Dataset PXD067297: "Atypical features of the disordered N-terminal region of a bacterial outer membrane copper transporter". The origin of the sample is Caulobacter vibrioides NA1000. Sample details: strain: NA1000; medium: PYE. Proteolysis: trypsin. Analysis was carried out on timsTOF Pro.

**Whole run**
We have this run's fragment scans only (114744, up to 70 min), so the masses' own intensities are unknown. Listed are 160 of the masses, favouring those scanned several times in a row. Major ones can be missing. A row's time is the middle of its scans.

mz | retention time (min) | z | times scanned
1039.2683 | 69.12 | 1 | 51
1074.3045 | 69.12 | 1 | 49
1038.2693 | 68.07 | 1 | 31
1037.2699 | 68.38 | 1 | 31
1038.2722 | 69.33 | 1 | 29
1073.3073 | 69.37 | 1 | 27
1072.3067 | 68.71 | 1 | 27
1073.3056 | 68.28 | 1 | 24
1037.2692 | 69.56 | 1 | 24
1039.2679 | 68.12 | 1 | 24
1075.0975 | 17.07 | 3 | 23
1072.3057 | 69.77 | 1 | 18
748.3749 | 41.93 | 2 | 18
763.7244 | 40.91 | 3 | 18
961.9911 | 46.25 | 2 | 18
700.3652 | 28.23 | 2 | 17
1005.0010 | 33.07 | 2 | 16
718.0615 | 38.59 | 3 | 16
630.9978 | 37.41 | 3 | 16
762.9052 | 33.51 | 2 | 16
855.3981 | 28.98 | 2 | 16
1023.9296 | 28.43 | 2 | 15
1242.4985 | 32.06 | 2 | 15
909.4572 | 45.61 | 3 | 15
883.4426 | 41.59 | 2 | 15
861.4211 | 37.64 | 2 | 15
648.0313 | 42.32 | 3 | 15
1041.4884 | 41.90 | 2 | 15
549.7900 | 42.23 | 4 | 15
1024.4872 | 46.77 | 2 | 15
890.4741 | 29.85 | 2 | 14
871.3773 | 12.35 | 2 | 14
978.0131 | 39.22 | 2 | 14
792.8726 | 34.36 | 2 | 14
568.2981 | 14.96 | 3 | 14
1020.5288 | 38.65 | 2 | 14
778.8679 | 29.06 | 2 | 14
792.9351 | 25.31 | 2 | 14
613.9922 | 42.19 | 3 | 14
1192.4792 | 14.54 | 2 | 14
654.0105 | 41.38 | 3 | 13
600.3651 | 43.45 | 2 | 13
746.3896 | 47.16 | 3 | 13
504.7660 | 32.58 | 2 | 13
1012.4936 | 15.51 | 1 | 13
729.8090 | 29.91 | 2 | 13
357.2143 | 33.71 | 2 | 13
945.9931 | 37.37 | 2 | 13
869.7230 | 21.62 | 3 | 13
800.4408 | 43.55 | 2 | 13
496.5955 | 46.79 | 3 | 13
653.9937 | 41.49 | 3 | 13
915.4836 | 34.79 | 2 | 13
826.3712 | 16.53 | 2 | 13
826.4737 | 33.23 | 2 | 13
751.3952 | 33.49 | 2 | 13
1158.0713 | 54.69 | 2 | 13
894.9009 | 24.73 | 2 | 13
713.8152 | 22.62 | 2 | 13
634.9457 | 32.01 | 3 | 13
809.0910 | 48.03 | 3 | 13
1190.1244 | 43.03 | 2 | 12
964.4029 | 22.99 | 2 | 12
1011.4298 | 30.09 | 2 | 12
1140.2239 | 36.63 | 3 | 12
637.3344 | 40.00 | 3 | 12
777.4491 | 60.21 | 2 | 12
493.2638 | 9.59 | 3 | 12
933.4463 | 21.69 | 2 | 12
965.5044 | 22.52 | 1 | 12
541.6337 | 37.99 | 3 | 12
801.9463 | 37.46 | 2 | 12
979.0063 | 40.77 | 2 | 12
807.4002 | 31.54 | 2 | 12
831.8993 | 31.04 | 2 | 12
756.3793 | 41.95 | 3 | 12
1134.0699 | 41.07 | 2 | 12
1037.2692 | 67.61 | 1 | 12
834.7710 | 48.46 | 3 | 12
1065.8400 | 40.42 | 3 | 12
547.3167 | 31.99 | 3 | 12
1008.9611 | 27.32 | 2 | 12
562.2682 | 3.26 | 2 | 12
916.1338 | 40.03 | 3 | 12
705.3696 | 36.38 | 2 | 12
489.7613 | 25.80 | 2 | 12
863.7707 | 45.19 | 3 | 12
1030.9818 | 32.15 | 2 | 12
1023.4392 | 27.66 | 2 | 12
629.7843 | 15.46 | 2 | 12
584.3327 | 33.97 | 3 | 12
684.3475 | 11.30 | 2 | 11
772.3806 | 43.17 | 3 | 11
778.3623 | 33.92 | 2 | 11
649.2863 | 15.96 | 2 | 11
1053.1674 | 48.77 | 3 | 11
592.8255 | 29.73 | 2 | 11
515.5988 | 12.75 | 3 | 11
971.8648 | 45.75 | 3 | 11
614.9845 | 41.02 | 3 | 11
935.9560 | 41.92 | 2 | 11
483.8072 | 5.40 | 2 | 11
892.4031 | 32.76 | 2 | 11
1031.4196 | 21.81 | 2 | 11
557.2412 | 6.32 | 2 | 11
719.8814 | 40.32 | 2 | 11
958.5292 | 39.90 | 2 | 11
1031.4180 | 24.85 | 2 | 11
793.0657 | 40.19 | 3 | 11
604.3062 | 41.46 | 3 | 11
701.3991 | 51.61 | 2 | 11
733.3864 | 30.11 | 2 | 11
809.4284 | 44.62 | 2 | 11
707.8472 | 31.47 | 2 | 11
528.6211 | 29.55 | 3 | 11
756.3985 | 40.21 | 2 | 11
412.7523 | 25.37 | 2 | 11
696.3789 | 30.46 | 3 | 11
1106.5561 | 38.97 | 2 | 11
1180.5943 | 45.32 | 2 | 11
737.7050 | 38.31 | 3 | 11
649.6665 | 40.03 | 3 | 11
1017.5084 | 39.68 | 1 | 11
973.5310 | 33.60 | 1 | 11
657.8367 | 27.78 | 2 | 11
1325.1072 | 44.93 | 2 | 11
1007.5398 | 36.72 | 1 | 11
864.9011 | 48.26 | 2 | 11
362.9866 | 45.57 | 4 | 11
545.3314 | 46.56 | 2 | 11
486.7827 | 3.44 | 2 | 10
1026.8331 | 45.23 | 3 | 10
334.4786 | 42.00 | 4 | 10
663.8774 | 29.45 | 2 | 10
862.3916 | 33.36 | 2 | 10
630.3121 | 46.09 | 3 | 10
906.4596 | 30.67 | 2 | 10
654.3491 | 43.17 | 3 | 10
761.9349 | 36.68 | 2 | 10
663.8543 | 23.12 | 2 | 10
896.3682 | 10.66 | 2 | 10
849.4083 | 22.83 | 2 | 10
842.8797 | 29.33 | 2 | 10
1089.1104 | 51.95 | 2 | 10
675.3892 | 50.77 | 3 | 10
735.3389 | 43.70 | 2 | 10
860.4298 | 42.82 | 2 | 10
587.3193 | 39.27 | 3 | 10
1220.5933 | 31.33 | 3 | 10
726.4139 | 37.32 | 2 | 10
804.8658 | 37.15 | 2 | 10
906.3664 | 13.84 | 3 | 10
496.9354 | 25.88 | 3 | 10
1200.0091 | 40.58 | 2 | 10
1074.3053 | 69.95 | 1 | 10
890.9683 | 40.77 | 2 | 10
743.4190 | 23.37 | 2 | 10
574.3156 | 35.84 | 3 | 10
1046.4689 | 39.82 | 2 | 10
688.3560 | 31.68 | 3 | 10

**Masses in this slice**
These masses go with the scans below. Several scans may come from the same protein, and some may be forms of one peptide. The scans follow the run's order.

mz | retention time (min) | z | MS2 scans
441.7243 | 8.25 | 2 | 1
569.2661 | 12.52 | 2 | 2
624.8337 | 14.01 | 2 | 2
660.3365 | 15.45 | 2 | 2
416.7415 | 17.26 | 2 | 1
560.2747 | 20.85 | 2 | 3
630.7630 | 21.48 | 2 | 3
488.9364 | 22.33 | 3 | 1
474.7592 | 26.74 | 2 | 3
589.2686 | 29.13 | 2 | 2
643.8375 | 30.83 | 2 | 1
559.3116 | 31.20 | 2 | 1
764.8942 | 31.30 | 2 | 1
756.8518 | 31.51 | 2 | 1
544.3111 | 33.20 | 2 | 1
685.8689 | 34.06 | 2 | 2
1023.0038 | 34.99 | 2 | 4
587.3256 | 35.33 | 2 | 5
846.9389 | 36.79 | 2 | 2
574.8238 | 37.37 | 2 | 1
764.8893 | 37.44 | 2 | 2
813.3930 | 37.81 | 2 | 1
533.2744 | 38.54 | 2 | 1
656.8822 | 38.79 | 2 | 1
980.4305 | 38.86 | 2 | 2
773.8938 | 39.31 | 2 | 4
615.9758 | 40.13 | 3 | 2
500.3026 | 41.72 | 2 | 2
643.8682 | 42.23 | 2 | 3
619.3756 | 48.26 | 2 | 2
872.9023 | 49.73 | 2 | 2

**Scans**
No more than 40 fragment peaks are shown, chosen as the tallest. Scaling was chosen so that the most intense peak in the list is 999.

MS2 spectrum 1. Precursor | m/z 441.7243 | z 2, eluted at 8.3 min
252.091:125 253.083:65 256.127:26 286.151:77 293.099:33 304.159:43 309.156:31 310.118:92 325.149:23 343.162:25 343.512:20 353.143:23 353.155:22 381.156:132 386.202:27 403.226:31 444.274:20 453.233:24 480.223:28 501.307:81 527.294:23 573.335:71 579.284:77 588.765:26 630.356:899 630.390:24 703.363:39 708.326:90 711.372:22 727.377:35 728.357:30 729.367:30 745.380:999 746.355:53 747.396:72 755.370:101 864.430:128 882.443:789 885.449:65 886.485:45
Peptide matches:
  HDGAVVER - near certain
Fragment assignments: 304.159 y2 +ER; 403.226 y3 +V; 573.335 y5 +AV; 630.356 y6 +G; 745.380 y7 +D; 310.118 b3 +HDG; 381.156 b4 +A; 480.223 b5 +V; 579.284 b6 +V; 708.326 b7 +E; 286.151 y2-H2O; 386.202 y3-NH3; 727.377 y7-H2O; 728.357 y7-NH3; 353.155 a4; 882.443 precursor; 343.162 internal-DGAV

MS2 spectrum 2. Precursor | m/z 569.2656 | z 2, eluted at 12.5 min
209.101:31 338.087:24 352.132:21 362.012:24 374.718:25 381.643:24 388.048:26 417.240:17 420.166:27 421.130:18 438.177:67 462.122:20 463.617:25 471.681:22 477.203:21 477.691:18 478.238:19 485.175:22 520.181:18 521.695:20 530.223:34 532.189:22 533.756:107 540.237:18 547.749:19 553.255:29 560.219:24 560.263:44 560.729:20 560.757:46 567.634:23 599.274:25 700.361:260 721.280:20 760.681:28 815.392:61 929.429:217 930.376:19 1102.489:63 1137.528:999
Peptide matches:
  AHNDPADLER - near certain
Fragment assignments: 417.240 y3 +LER; 700.361 y6 +PAD; 815.392 y7 +D; 929.429 y8 +N; 533.756 y9^2 +H; 209.101 b2 +AH; 438.177 b4 +ND; 721.280 b7 +PAD; 420.166 b4-H2O; 560.263 precursor-H2O^2; 560.757 precursor-NH3^2; 1137.528 precursor

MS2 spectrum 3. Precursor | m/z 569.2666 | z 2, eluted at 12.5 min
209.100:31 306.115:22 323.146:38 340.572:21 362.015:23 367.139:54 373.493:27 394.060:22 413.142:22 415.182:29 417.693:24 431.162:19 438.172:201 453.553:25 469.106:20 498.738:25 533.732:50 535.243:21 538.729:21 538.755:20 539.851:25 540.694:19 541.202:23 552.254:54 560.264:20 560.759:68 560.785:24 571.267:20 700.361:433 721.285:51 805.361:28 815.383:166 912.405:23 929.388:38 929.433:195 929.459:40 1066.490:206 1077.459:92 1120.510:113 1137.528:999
Same precursor as scan 2 and at about the same time. The peaks in common include scan 2's b2, b4, b7, y6, y7 and y8.
Peptide matches:
  AHNDPADLER - near certain
Fragment assignments: 700.361 y6; 815.383 y7 +D; 929.433 y8 +N; 1066.490 y9 +H; 209.100 b2 +AH; 323.146 b3 +N; 438.172 b4 +D; 721.285 b7 +PAD; 417.693 b8^2 +L; 912.405 y8-NH3; 306.115 b3-NH3; 560.264 precursor-H2O^2; 560.759 precursor-NH3^2; 1137.528 precursor

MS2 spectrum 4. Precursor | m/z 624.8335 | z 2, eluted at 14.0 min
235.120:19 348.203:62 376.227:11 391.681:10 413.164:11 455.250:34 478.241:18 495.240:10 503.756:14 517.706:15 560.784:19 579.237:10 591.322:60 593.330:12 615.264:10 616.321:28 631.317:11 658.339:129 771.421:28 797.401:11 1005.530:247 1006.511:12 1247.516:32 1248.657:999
Peptide matches:
  KDPHIPADEVK - very likely
Fragment assignments: 658.339 y6; 771.421 y7 +I; 1005.530 y9 +PH; 560.784 y10^2 +D; 478.241 b4; 591.322 b5 +I; 616.321 precursor-NH3^2; 1248.657 precursor; 348.203 internal-PHI; 413.164 internal-PADE; 631.317 internal-PHIPAD

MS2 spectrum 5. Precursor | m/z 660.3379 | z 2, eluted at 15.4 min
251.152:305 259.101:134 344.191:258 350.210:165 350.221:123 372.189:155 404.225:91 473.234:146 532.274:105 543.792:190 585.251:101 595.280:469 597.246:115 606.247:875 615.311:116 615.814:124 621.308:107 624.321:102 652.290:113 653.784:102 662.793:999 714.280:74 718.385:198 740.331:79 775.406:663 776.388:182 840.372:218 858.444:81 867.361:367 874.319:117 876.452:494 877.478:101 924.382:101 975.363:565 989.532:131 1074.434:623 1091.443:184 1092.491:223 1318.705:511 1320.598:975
Peptide matches: not identified

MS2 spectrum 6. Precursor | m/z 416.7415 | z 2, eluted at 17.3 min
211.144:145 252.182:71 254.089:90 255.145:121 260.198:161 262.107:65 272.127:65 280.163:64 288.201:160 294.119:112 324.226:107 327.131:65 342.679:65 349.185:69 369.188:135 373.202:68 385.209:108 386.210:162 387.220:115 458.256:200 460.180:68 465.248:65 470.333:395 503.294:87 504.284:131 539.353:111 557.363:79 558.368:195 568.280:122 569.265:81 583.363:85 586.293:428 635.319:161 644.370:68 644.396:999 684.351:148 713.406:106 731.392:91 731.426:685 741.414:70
Peptide matches:
  TSSSPILK - near certain
Fragment assignments: 260.198 y2 +LK; 470.333 y4 +PI; 557.363 y5 +S; 644.396 y6 +S; 731.426 y7 +S; 539.353 y5-H2O; 713.406 y7-H2O; 211.144 internal-PI; 324.226 internal-PIL; 385.209 internal-SSPI

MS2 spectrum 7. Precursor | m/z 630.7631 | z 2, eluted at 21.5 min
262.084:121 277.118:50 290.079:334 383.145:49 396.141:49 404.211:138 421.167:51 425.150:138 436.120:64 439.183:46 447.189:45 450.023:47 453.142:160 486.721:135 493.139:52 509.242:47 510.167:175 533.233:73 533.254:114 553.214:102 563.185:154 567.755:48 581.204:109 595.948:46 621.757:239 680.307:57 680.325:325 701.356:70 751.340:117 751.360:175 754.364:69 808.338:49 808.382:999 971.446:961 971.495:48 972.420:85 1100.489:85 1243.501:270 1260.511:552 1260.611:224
Peptide matches:
  C[Carbamidomethyl]EYGAFEGAEK - near certain
Fragment assignments: 404.211 y4; 533.254 y5 +E; 680.325 y6 +F; 751.360 y7 +A; 808.382 y8 +G; 971.446 y9 +Y; 1100.489 y10 +E; 290.079 b2 +C[Carbamidomethyl]E; 453.142 b3 +Y; 510.167 b4 +G; 581.204 b5 +A; 563.185 b5-H2O; 262.084 a2; 425.150 a3; 621.757 precursor-H2O^2; 1260.511 precursor; 277.118 internal-FE

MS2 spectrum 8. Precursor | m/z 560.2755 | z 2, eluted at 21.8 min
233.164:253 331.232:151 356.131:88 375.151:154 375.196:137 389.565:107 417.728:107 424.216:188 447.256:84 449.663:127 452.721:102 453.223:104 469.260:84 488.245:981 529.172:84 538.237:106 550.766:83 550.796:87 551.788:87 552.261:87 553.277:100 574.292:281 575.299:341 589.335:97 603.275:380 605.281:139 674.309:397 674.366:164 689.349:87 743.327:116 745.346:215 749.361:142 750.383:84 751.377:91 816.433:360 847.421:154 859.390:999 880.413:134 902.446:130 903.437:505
Peptide matches:
  FINAADPTDR - near certain
Fragment assignments: 488.245 y4; 603.275 y5 +D; 674.309 y6 +A; 745.346 y7 +A; 859.390 y8 +N; 233.164 a2

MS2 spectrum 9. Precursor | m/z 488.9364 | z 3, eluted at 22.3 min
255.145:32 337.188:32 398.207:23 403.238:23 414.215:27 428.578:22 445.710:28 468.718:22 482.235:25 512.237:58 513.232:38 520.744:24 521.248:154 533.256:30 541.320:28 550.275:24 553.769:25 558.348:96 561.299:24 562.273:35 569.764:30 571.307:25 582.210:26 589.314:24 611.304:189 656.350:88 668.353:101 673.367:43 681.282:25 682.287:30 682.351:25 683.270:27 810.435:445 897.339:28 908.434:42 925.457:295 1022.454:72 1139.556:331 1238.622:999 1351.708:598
Peptide matches:
  ILVVDDHDINRR - near certain
Fragment assignments: 558.348 y4; 673.367 y5 +D; 337.188 y5^2; 810.435 y6 +H; 925.457 y7 +D; 520.744 y8^2 +D; 1139.556 y9 +V; 1238.622 y10 +V; 1351.708 y11 +L; 541.320 y4-NH3; 656.350 y5-NH3; 908.434 y7-NH3; 512.237 y8-NH3^2; 611.304 y10-NH3^2

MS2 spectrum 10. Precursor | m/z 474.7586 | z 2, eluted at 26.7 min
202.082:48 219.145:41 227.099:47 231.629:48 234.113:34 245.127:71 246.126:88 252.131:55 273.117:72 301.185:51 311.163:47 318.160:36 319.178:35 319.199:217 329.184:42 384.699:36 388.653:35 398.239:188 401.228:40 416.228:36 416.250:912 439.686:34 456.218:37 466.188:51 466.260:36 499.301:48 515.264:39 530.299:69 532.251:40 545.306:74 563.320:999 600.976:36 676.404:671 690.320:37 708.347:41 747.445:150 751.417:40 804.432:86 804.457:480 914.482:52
Peptide matches:
  GSGALFPTAK - near certain
Fragment assignments: 319.199 y3 +TAK; 416.250 y4 +P; 563.320 y5 +F; 676.404 y6 +L; 747.445 y7 +A; 804.457 y8 +G; 202.082 b3 +GSG; 273.117 b4 +A; 301.185 y3-H2O; 398.239 y4-H2O; 545.306 y5-H2O; 515.264 b6-H2O; 245.127 a4; 329.184 internal-SGAL

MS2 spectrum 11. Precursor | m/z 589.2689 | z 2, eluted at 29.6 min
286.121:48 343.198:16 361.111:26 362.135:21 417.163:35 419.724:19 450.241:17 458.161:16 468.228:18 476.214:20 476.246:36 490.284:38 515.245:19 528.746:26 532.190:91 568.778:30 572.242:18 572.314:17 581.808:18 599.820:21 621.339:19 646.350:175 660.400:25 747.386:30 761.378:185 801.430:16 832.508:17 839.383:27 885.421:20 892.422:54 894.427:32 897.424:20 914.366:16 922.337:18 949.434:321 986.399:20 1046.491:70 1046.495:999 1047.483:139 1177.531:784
Peptide matches:
  MPGMDGLEATR - near certain
Fragment assignments: 476.246 y4; 646.350 y6 +GL; 761.378 y7 +D; 892.422 y8 +M; 949.434 y9 +G; 1046.495 y10 +P; 286.121 b3 +MPG; 417.163 b4 +M; 532.190 b5 +D; 1177.531 precursor

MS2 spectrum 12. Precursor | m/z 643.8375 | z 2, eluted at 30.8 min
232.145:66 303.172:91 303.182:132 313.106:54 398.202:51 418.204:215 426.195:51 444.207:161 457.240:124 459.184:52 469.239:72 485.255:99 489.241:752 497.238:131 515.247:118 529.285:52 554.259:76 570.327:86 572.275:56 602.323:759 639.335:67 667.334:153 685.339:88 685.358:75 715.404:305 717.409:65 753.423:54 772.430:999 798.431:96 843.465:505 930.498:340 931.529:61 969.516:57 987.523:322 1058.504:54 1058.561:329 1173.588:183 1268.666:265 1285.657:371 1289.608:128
Peptide matches:
  LDAGSAGLIADAGR - near certain
Fragment assignments: 232.145 y2 +GR; 303.182 y3 +A; 418.204 y4 +D; 489.241 y5 +A; 602.323 y6 +I; 715.404 y7 +L; 772.430 y8 +G; 843.465 y9 +A; 930.498 y10 +S; 987.523 y11 +G; 1058.561 y12 +A; 1173.588 y13 +D; 444.207 b5; 515.247 b6 +A; 572.275 b7 +G; 685.358 b8 +L; 798.431 b9 +I; 457.240 y10-NH3^2; 969.516 y11-H2O; 485.255 y11-H2O^2; 426.195 b5-H2O; 497.238 b6-H2O; 554.259 b7-H2O; 667.334 b8-H2O

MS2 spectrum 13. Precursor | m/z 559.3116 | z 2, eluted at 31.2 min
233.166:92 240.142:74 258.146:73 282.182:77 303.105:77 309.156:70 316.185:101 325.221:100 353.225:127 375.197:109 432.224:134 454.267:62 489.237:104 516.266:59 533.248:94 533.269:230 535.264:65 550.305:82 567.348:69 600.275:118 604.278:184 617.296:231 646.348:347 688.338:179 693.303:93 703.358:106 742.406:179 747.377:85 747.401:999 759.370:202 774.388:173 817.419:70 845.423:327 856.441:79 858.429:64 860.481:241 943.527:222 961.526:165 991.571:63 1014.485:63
Peptide matches:
  GVTLTLTGAER - near certain
Fragment assignments: 375.197 y3 +AER; 432.224 y4 +G; 533.269 y5 +T; 646.348 y6 +L; 747.401 y7 +T; 860.481 y8 +L; 961.526 y9 +T; 258.146 b3 +GVT; 943.527 b10; 454.267 b5-H2O; 567.348 b6-H2O; 550.305 precursor-H2O^2; 316.185 internal-TLT

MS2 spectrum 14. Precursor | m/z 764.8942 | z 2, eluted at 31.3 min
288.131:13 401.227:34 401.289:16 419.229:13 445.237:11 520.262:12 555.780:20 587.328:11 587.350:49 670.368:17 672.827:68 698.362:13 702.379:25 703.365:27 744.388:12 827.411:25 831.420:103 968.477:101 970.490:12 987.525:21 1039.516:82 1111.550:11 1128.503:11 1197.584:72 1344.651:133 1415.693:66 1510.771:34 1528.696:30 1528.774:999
Peptide matches:
  IAFSAAHEDADIIR - near certain
Fragment assignments: 401.289 y3 +IIR; 587.350 y5 +AD; 702.379 y6 +D; 831.420 y7 +E; 968.477 y8 +H; 1039.516 y9 +A; 520.262 y9^2; 555.780 y10^2 +A; 1197.584 y11 +S; 1344.651 y12 +F; 672.827 y12^2; 1415.693 y13 +A; 419.229 b4; 698.362 b7 +AAH; 827.411 b8 +E; 1128.503 b11 +DAD; 670.368 a7; 1528.774 precursor

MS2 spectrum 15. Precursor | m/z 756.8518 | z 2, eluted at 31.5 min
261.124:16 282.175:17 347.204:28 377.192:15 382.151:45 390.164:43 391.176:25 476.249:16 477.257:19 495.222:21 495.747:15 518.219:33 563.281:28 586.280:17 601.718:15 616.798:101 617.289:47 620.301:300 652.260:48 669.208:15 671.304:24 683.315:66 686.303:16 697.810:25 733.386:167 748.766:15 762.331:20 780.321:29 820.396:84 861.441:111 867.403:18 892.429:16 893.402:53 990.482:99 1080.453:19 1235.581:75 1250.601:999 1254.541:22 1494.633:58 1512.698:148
Peptide matches:
  FDPYEQLGSETAR - near certain
Fragment assignments: 347.204 y3 +TAR; 476.249 y4 +E; 563.281 y5 +S; 620.301 y6 +G; 733.386 y7 +L; 861.441 y8 +Q; 990.482 y9 +E; 495.747 y9^2; 1250.601 y11 +PY; 683.315 y12^2 +D; 652.260 b5; 780.321 b6 +Q; 893.402 b7 +L; 616.798 y11-H2O^2; 617.289 y11-NH3^2; 1512.698 precursor; 261.124 internal-PY; 390.164 internal-PYE

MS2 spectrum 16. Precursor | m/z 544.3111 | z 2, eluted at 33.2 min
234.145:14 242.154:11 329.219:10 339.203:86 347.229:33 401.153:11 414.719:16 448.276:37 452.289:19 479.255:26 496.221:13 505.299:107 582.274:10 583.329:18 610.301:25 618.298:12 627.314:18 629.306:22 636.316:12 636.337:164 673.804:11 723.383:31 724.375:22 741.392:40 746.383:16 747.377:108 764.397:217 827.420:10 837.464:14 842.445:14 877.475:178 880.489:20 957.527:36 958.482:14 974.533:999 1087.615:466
Peptide matches:
  IPLQMGTLSK - near certain
Fragment assignments: 234.145 y2 +SK; 347.229 y3 +L; 448.276 y4 +T; 505.299 y5 +G; 636.337 y6 +M; 764.397 y7 +Q; 877.475 y8 +L; 974.533 y9 +P; 452.289 b4; 583.329 b5 +M; 741.392 b7 +GT; 329.219 y3-H2O; 746.383 y7-H2O; 747.377 y7-NH3; 479.255 y9-NH3^2; 723.383 b7-H2O; 724.375 b7-NH3; 837.464 b8-NH3; 1087.615 precursor; 339.203 internal-PLQ

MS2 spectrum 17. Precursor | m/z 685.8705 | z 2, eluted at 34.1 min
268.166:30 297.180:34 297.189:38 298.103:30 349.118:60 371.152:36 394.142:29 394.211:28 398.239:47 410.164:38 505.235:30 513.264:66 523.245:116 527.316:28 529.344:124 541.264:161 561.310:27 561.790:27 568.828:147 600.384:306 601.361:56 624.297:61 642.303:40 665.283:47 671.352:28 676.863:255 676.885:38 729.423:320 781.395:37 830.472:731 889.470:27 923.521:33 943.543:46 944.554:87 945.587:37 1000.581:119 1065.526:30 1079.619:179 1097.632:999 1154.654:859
Peptide matches:
  DTGPGLTEAQIIR - near certain
Fragment assignments: 529.344 y4; 600.384 y5 +A; 729.423 y6 +E; 830.472 y7 +T; 943.543 y8 +L; 1000.581 y9 +G; 1097.632 y10 +P; 1154.654 y11 +G; 371.152 b4; 541.264 b6 +GL; 642.303 b7 +T; 1079.619 y10-H2O; 568.828 y11-H2O^2; 410.164 b5-H2O; 523.245 b6-H2O; 624.297 b7-H2O; 1065.526 b11-H2O; 513.264 a6; 676.863 precursor-H2O^2; 268.166 internal-PGL

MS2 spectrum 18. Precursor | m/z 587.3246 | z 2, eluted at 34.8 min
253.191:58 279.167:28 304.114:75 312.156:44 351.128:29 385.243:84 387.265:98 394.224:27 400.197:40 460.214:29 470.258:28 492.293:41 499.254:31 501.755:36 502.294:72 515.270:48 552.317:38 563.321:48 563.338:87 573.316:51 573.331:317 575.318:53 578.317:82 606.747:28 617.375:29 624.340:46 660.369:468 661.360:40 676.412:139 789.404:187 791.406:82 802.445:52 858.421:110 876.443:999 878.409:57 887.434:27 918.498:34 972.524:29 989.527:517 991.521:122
Peptide matches:
  ALLSESADLVR - near certain
Fragment assignments: 387.265 y3 +LVR; 502.294 y4 +D; 573.331 y5 +A; 660.369 y6 +S; 789.404 y7 +E; 876.443 y8 +S; 989.527 y9 +L; 385.243 b4; 858.421 y8-H2O; 578.317 precursor-H2O^2; 304.114 internal-SES

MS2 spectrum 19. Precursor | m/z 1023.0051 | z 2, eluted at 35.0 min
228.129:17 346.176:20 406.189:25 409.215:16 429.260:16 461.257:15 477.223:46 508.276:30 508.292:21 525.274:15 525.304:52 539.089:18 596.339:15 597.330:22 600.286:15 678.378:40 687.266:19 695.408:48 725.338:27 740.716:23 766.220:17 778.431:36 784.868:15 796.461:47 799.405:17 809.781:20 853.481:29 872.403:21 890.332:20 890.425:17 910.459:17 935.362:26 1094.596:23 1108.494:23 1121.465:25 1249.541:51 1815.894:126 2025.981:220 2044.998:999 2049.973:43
Peptide matches:
  QTPVVAVTGAVSDDEVAAC[Carbamidomethyl]R - very likely
Fragment assignments: 406.189 y3 +AC[Carbamidomethyl]R; 477.223 y4 +A; 1249.541 y12; 725.338 y14^2 +VT; 1815.894 y18; 525.304 b5; 596.339 b6 +A; 695.408 b7 +V; 796.461 b8 +T; 853.481 b9 +G; 409.215 b4-NH3; 508.276 b5-NH3; 678.378 b7-NH3; 2044.998 precursor

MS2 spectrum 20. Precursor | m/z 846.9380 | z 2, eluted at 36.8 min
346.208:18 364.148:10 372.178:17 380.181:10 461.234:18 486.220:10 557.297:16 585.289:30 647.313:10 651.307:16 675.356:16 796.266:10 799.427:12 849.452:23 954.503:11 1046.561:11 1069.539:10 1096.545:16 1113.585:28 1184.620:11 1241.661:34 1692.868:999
Peptide matches:
  [Gln->pyro-Glu]-QGTLERPAPLWDAQK - toss-up
Fragment assignments: 346.208 y3 +AQK; 461.234 y4 +D; 647.313 y5 +W; 1046.561 b10; 651.307 b6-NH3; 1692.868 precursor

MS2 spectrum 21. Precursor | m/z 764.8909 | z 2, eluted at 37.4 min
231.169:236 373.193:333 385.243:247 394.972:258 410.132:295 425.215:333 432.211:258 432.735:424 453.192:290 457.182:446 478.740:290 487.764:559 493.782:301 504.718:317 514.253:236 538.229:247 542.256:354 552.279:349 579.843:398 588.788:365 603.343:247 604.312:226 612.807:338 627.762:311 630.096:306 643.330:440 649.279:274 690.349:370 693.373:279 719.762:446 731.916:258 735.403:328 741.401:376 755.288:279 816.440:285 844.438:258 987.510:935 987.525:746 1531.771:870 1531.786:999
Peptide matches:
  NNPVIFPPADVM[Oxidation]AK - toss-up
Fragment assignments: 844.438 y8; 425.215 b4

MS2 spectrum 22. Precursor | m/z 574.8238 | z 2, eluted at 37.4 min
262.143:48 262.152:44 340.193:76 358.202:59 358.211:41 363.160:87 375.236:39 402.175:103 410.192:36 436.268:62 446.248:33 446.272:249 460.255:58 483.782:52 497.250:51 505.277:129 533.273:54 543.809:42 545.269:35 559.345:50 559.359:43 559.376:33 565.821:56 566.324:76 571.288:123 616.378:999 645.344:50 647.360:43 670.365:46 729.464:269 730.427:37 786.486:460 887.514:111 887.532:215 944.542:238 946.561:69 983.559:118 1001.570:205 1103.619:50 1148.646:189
Peptide matches:
  FGGTGLGLAISR - near certain
Fragment assignments: 262.152 y2 +SR; 375.236 y3 +I; 446.272 y4 +A; 559.359 y5 +L; 616.378 y6 +G; 729.464 y7 +L; 786.486 y8 +G; 887.532 y9 +T; 944.542 y10 +G; 1001.570 y11 +G; 533.273 b6; 887.514 b10; 358.211 y3-NH3; 983.559 y11-H2O; 402.175 b5-H2O; 505.277 a6; 565.821 precursor-H2O^2; 1148.646 precursor; 566.324 precursor-H2O^2 13C

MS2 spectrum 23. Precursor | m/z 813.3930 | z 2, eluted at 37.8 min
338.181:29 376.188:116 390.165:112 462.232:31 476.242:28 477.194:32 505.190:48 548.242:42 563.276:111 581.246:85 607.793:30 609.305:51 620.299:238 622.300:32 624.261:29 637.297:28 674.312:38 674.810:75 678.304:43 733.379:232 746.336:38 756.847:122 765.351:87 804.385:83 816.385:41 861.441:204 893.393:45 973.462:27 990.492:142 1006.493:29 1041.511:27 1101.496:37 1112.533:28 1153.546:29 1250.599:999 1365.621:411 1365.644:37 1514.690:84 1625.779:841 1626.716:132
Compared with scan 15, this peptide measures about 113.08 Da heavier. The peaks in common include that scan's y4, y5, y6, y7, y8, y9 and y11. Shifted by that mass: that scan's b5 to 765.351 (b6 here), b6 to 893.393 (b7 here), b7 to 1006.493 (b8 here).
Peptide matches:
  LFDPYEQLGSETAR - near certain
Fragment assignments: 476.242 y4; 563.276 y5 +S; 620.299 y6 +G; 733.379 y7 +L; 861.441 y8 +Q; 990.492 y9 +E; 1153.546 y10 +Y; 1250.599 y11 +P; 1365.621 y12 +D; 756.847 y13^2 +F; 376.188 b3 +LFD; 765.351 b6 +PYE; 893.393 b7 +Q; 1006.493 b8 +L; 973.462 y9-NH3; 674.312 y12-H2O^2; 674.810 y12-NH3^2; 804.385 precursor-H2O^2; 1625.779 precursor; 390.165 internal-PYE; 505.190 internal-DPYE

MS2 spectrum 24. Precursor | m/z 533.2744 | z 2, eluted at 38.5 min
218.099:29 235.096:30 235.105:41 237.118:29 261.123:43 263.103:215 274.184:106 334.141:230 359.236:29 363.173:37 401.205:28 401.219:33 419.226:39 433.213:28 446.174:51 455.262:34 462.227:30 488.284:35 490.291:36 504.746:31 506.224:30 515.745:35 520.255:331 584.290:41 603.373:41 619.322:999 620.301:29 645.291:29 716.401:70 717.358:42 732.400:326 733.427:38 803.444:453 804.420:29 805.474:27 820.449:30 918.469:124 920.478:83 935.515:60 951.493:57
Peptide matches:
  FDAIVMDVR - near certain
Fragment assignments: 274.184 y2 +VR; 520.255 y4 +MD; 619.322 y5 +V; 732.400 y6 +I; 803.444 y7 +A; 918.469 y8 +D; 263.103 b2 +FD; 334.141 b3 +A; 235.105 a2

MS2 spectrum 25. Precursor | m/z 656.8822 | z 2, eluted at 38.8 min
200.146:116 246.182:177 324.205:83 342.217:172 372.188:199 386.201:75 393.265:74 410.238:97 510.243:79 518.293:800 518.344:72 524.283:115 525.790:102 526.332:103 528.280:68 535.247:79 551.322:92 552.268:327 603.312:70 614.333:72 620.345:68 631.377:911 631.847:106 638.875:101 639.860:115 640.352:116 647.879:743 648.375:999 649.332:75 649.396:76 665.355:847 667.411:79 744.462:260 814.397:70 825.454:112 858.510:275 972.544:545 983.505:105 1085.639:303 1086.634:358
Peptide matches:
  QVLNNLISNAVK - near certain
Fragment assignments: 246.182 y2 +VK; 518.293 y5 +SNA; 631.377 y6 +I; 744.462 y7 +L; 858.510 y8 +N; 972.544 y9 +N; 1085.639 y10 +L; 552.268 b5-NH3; 665.355 b6-NH3; 647.879 precursor-H2O^2; 648.375 precursor-NH3^2; 372.188 internal-SNAV; 386.201 internal-ISNA; 1086.634 y10 13C

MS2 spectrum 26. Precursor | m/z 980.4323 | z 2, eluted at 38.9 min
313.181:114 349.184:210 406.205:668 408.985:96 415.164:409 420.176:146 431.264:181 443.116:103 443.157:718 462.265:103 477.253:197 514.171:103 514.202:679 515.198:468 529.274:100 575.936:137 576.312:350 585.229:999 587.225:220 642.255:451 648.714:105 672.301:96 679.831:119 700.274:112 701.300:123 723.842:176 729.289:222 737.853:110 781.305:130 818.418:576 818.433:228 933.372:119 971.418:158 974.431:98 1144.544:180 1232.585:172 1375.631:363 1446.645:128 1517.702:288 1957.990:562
Peptide matches:
  C[Pyro-carbamidomethyl]EGIAAGSSYYGGQVAGMAK - likely
Fragment assignments: 349.184 y3 +MAK; 406.205 y4 +G; 477.253 y5 +A; 576.312 y6 +V; 818.418 y9 +GGQ; 1144.544 y11 +YY; 1375.631 y14 +GSS; 1446.645 y15 +A; 723.842 y15^2; 1517.702 y16 +A; 443.157 b4; 514.202 b5 +A; 585.229 b6 +A; 642.255 b7 +G; 729.289 b8 +S; 415.164 a4; 971.418 precursor-H2O^2

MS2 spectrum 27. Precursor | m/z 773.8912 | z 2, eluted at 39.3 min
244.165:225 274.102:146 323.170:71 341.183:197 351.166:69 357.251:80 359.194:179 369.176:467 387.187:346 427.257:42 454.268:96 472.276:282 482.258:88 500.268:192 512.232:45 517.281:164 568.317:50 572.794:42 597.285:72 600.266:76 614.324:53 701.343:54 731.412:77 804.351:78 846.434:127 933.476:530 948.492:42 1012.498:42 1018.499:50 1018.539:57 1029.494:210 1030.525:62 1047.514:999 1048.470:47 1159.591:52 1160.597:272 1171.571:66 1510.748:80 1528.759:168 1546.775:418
Peptide matches:
  EGSLINSDTLC[Carbamidomethyl]IPK - near certain
Fragment assignments: 244.165 y2 +PK; 357.251 y3 +I; 517.281 y4 +C[Carbamidomethyl]; 731.412 y6 +TL; 846.434 y7 +D; 933.476 y8 +S; 1047.514 y9 +N; 1160.597 y10 +I; 274.102 b3 +EGS; 387.187 b4 +L; 500.268 b5 +I; 614.324 b6 +N; 701.343 b7 +S; 1030.525 b10 +DTL; 1029.494 y9-H2O; 369.176 b4-H2O; 482.258 b5-H2O; 597.285 b6-NH3; 1012.498 b10-H2O; 359.194 a4; 472.276 a5; 1546.775 precursor

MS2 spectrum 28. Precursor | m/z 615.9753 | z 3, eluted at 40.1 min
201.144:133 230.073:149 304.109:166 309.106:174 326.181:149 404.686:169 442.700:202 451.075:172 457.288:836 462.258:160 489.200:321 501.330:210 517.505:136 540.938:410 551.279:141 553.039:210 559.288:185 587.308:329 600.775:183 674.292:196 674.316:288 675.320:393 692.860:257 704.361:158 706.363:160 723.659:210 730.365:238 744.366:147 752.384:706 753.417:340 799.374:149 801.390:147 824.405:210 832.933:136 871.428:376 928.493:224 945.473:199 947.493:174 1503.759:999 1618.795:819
Peptide matches:
  NIDPSFLNPEFDPGRK - very likely
Fragment assignments: 457.288 y4; 945.473 y8; 1503.759 y13; 752.384 y13^2; 1618.795 y14 +D; 674.316 b6; 801.390 y14-NH3^2; 489.200 internal-PEFD; 559.288 internal-PSFLN

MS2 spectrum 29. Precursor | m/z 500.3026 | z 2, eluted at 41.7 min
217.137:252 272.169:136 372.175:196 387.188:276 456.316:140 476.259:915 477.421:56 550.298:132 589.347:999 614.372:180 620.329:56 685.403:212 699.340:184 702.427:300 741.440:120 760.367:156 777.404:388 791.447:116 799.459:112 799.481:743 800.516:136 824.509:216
Peptide matches:
  TVPIIGFPR - near certain
Fragment assignments: 272.169 y2 +PR; 476.259 y4 +GF; 589.347 y5 +I; 702.427 y6 +I; 799.481 y7 +P; 685.403 y6-NH3

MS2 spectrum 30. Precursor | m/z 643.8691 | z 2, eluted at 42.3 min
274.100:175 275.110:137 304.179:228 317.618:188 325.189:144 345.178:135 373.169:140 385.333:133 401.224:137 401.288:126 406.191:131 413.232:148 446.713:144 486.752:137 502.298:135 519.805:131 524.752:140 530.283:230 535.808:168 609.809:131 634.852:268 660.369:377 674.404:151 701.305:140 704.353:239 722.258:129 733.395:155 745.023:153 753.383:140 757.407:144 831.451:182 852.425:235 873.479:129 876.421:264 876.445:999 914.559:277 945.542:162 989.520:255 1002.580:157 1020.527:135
Relative to scan 18, this peptide measures about 113.09 Da heavier. The peaks in common include scan 18's y4, y6, y8 and y9.
Peptide matches:
  IALLSESADLVR - very likely
Fragment assignments: 502.298 y4; 660.369 y6 +SA; 876.445 y8 +SE; 989.520 y9 +L; 486.752 y9-NH3^2; 634.852 precursor-H2O^2

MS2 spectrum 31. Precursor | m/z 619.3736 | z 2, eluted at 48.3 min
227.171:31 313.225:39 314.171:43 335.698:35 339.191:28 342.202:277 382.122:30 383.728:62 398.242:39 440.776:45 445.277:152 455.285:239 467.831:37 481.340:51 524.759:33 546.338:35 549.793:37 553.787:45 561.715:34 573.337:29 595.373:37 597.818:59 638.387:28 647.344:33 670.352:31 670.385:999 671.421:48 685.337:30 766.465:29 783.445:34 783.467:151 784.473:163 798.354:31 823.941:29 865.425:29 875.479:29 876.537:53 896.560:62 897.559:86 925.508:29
Peptide matches:
  DILLIPGALGQK - likely
Fragment assignments: 445.277 y4; 573.337 y6 +GA; 670.385 y7 +P; 335.698 y7^2; 783.467 y8 +I; 896.560 y9 +L; 342.202 b3 +DIL; 455.285 b4 +L; 383.728 y8-NH3^2

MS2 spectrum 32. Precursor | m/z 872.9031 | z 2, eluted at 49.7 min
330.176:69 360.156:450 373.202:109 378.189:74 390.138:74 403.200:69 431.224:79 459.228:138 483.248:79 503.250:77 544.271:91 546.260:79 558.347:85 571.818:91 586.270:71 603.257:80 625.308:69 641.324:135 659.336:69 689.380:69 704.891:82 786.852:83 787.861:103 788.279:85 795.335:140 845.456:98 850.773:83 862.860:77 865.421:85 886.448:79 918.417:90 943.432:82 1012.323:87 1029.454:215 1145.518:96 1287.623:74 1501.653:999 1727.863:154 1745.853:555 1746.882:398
Peptide matches:
  ATAPDFISFC[Carbamidomethyl]FDPEK - very likely
Fragment assignments: 373.202 y3 +PEK; 795.335 y6 +C[Carbamidomethyl]FD; 1029.454 y8 +SF; 1501.653 y12; 786.852 y13^2 +A; 360.156 internal-PDF

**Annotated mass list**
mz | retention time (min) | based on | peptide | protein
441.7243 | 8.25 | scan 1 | HDGAVVER | bioF
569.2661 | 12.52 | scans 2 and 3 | AHNDPADLER | bioF
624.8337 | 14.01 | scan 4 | KDPHIPADEVK | Carboxymethylenebutenolidase (A0A0H3C611)
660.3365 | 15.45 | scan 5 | not assigned | -
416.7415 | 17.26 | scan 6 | TSSSPILK | hemE
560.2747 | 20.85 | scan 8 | FINAADPTDR | histidine kinase (A0A0H3C7D7)
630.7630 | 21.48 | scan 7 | C[Carbamidomethyl]EYGAFEGAEK | Putrescine-binding periplasmic protein (A0A0H3CBV6)
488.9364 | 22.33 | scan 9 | ILVVDDHDINRR | histidine kinase (A0A0H3C7D7)
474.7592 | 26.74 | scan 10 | GSGALFPTAK | bioF
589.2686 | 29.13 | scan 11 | MPGMDGLEATR | histidine kinase (A0A0H3C7D7)
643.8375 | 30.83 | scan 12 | LDAGSAGLIADAGR | histidine kinase (A0A0H3C7D7)
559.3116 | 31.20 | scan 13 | GVTLTLTGAER | histidine kinase (A0A0H3C7D7)
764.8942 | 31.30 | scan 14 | IAFSAAHEDADIIR | bioF
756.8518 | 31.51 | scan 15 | FDPYEQLGSETAR | histidine kinase (A0A0H3C7D7)
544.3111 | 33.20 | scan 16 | IPLQMGTLSK | bioF
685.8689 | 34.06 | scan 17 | DTGPGLTEAQIIR | histidine kinase (A0A0H3C7D7)
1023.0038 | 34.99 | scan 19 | QTPVVAVTGAVSDDEVAAC[Carbamidomethyl]R | histidine kinase (A0A0H3C7D7)
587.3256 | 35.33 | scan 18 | ALLSESADLVR | Putrescine-binding periplasmic protein (A0A0H3CBV6)
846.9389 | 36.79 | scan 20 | [Gln->pyro-Glu]-QGTLERPAPLWDAQK (uncertain) | Uncharacterized protein (A0A0H3C8Q2), if the peptide is right
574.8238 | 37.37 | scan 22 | FGGTGLGLAISR | histidine kinase (A0A0H3C7D7)
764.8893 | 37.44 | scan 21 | NNPVIFPPADVM[Oxidation]AK (uncertain) | Putrescine-binding periplasmic protein (A0A0H3CBV6), if the peptide is right
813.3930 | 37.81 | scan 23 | LFDPYEQLGSETAR | histidine kinase (A0A0H3C7D7)
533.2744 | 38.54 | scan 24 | FDAIVMDVR | histidine kinase (A0A0H3C7D7)
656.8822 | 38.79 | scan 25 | QVLNNLISNAVK | histidine kinase (A0A0H3C7D7)
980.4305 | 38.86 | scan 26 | C[Pyro-carbamidomethyl]EGIAAGSSYYGGQVAGMAK (uncertain) | Carboxymethylenebutenolidase (A0A0H3C611), if the peptide is right
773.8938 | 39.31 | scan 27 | EGSLINSDTLC[Carbamidomethyl]IPK | Putrescine-binding periplasmic protein (A0A0H3CBV6)
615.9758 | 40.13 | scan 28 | NIDPSFLNPEFDPGRK | Putrescine-binding periplasmic protein (A0A0H3CBV6)
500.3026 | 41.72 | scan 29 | TVPIIGFPR | hemE
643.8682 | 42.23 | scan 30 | IALLSESADLVR | Putrescine-binding periplasmic protein (A0A0H3CBV6)
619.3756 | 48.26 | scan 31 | DILLIPGALGQK (uncertain) | hemE, if the peptide is right
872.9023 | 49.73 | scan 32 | ATAPDFISFC[Carbamidomethyl]FDPEK | hemE

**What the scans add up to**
- Scans 1, 2, 3, 10, 14 and 16: 5 peptides of Putative 8-amino-7-oxononanoate synthase (bioF, B8GVE2). These scans cover residues 30-37, 152-161, 220-239 and 358-371 of its 384 residues.
- Scans 6, 29 and 32: 3 peptides of Uroporphyrinogen decarboxylase (hemE, B8GW41). These scans cover residues 2-9, 46-60 and 242-250 of its 351 residues. Scan 31 may belong here too.
- Scans 7, 18, 27, 28 and 30: 5 peptides of Putrescine-binding periplasmic protein (CCNA_03239, A0A0H3CBV6). These scans cover residues 129-144, 183-194, 270-283 and 344-354 of its 368 residues. Scan 21 may belong here too.
- Scans 8, 9, 11, 12, 13, 15, 17, 19, 22, 23, 24 and 25: 12 peptides of histidine kinase (CCNA_01777, A0A0H3C7D7). These scans cover residues 71-80, 229-242, 290-300, 314-325, 352-378, 380-391, 447-458, 489-508 and 518-537 of its 560 residues.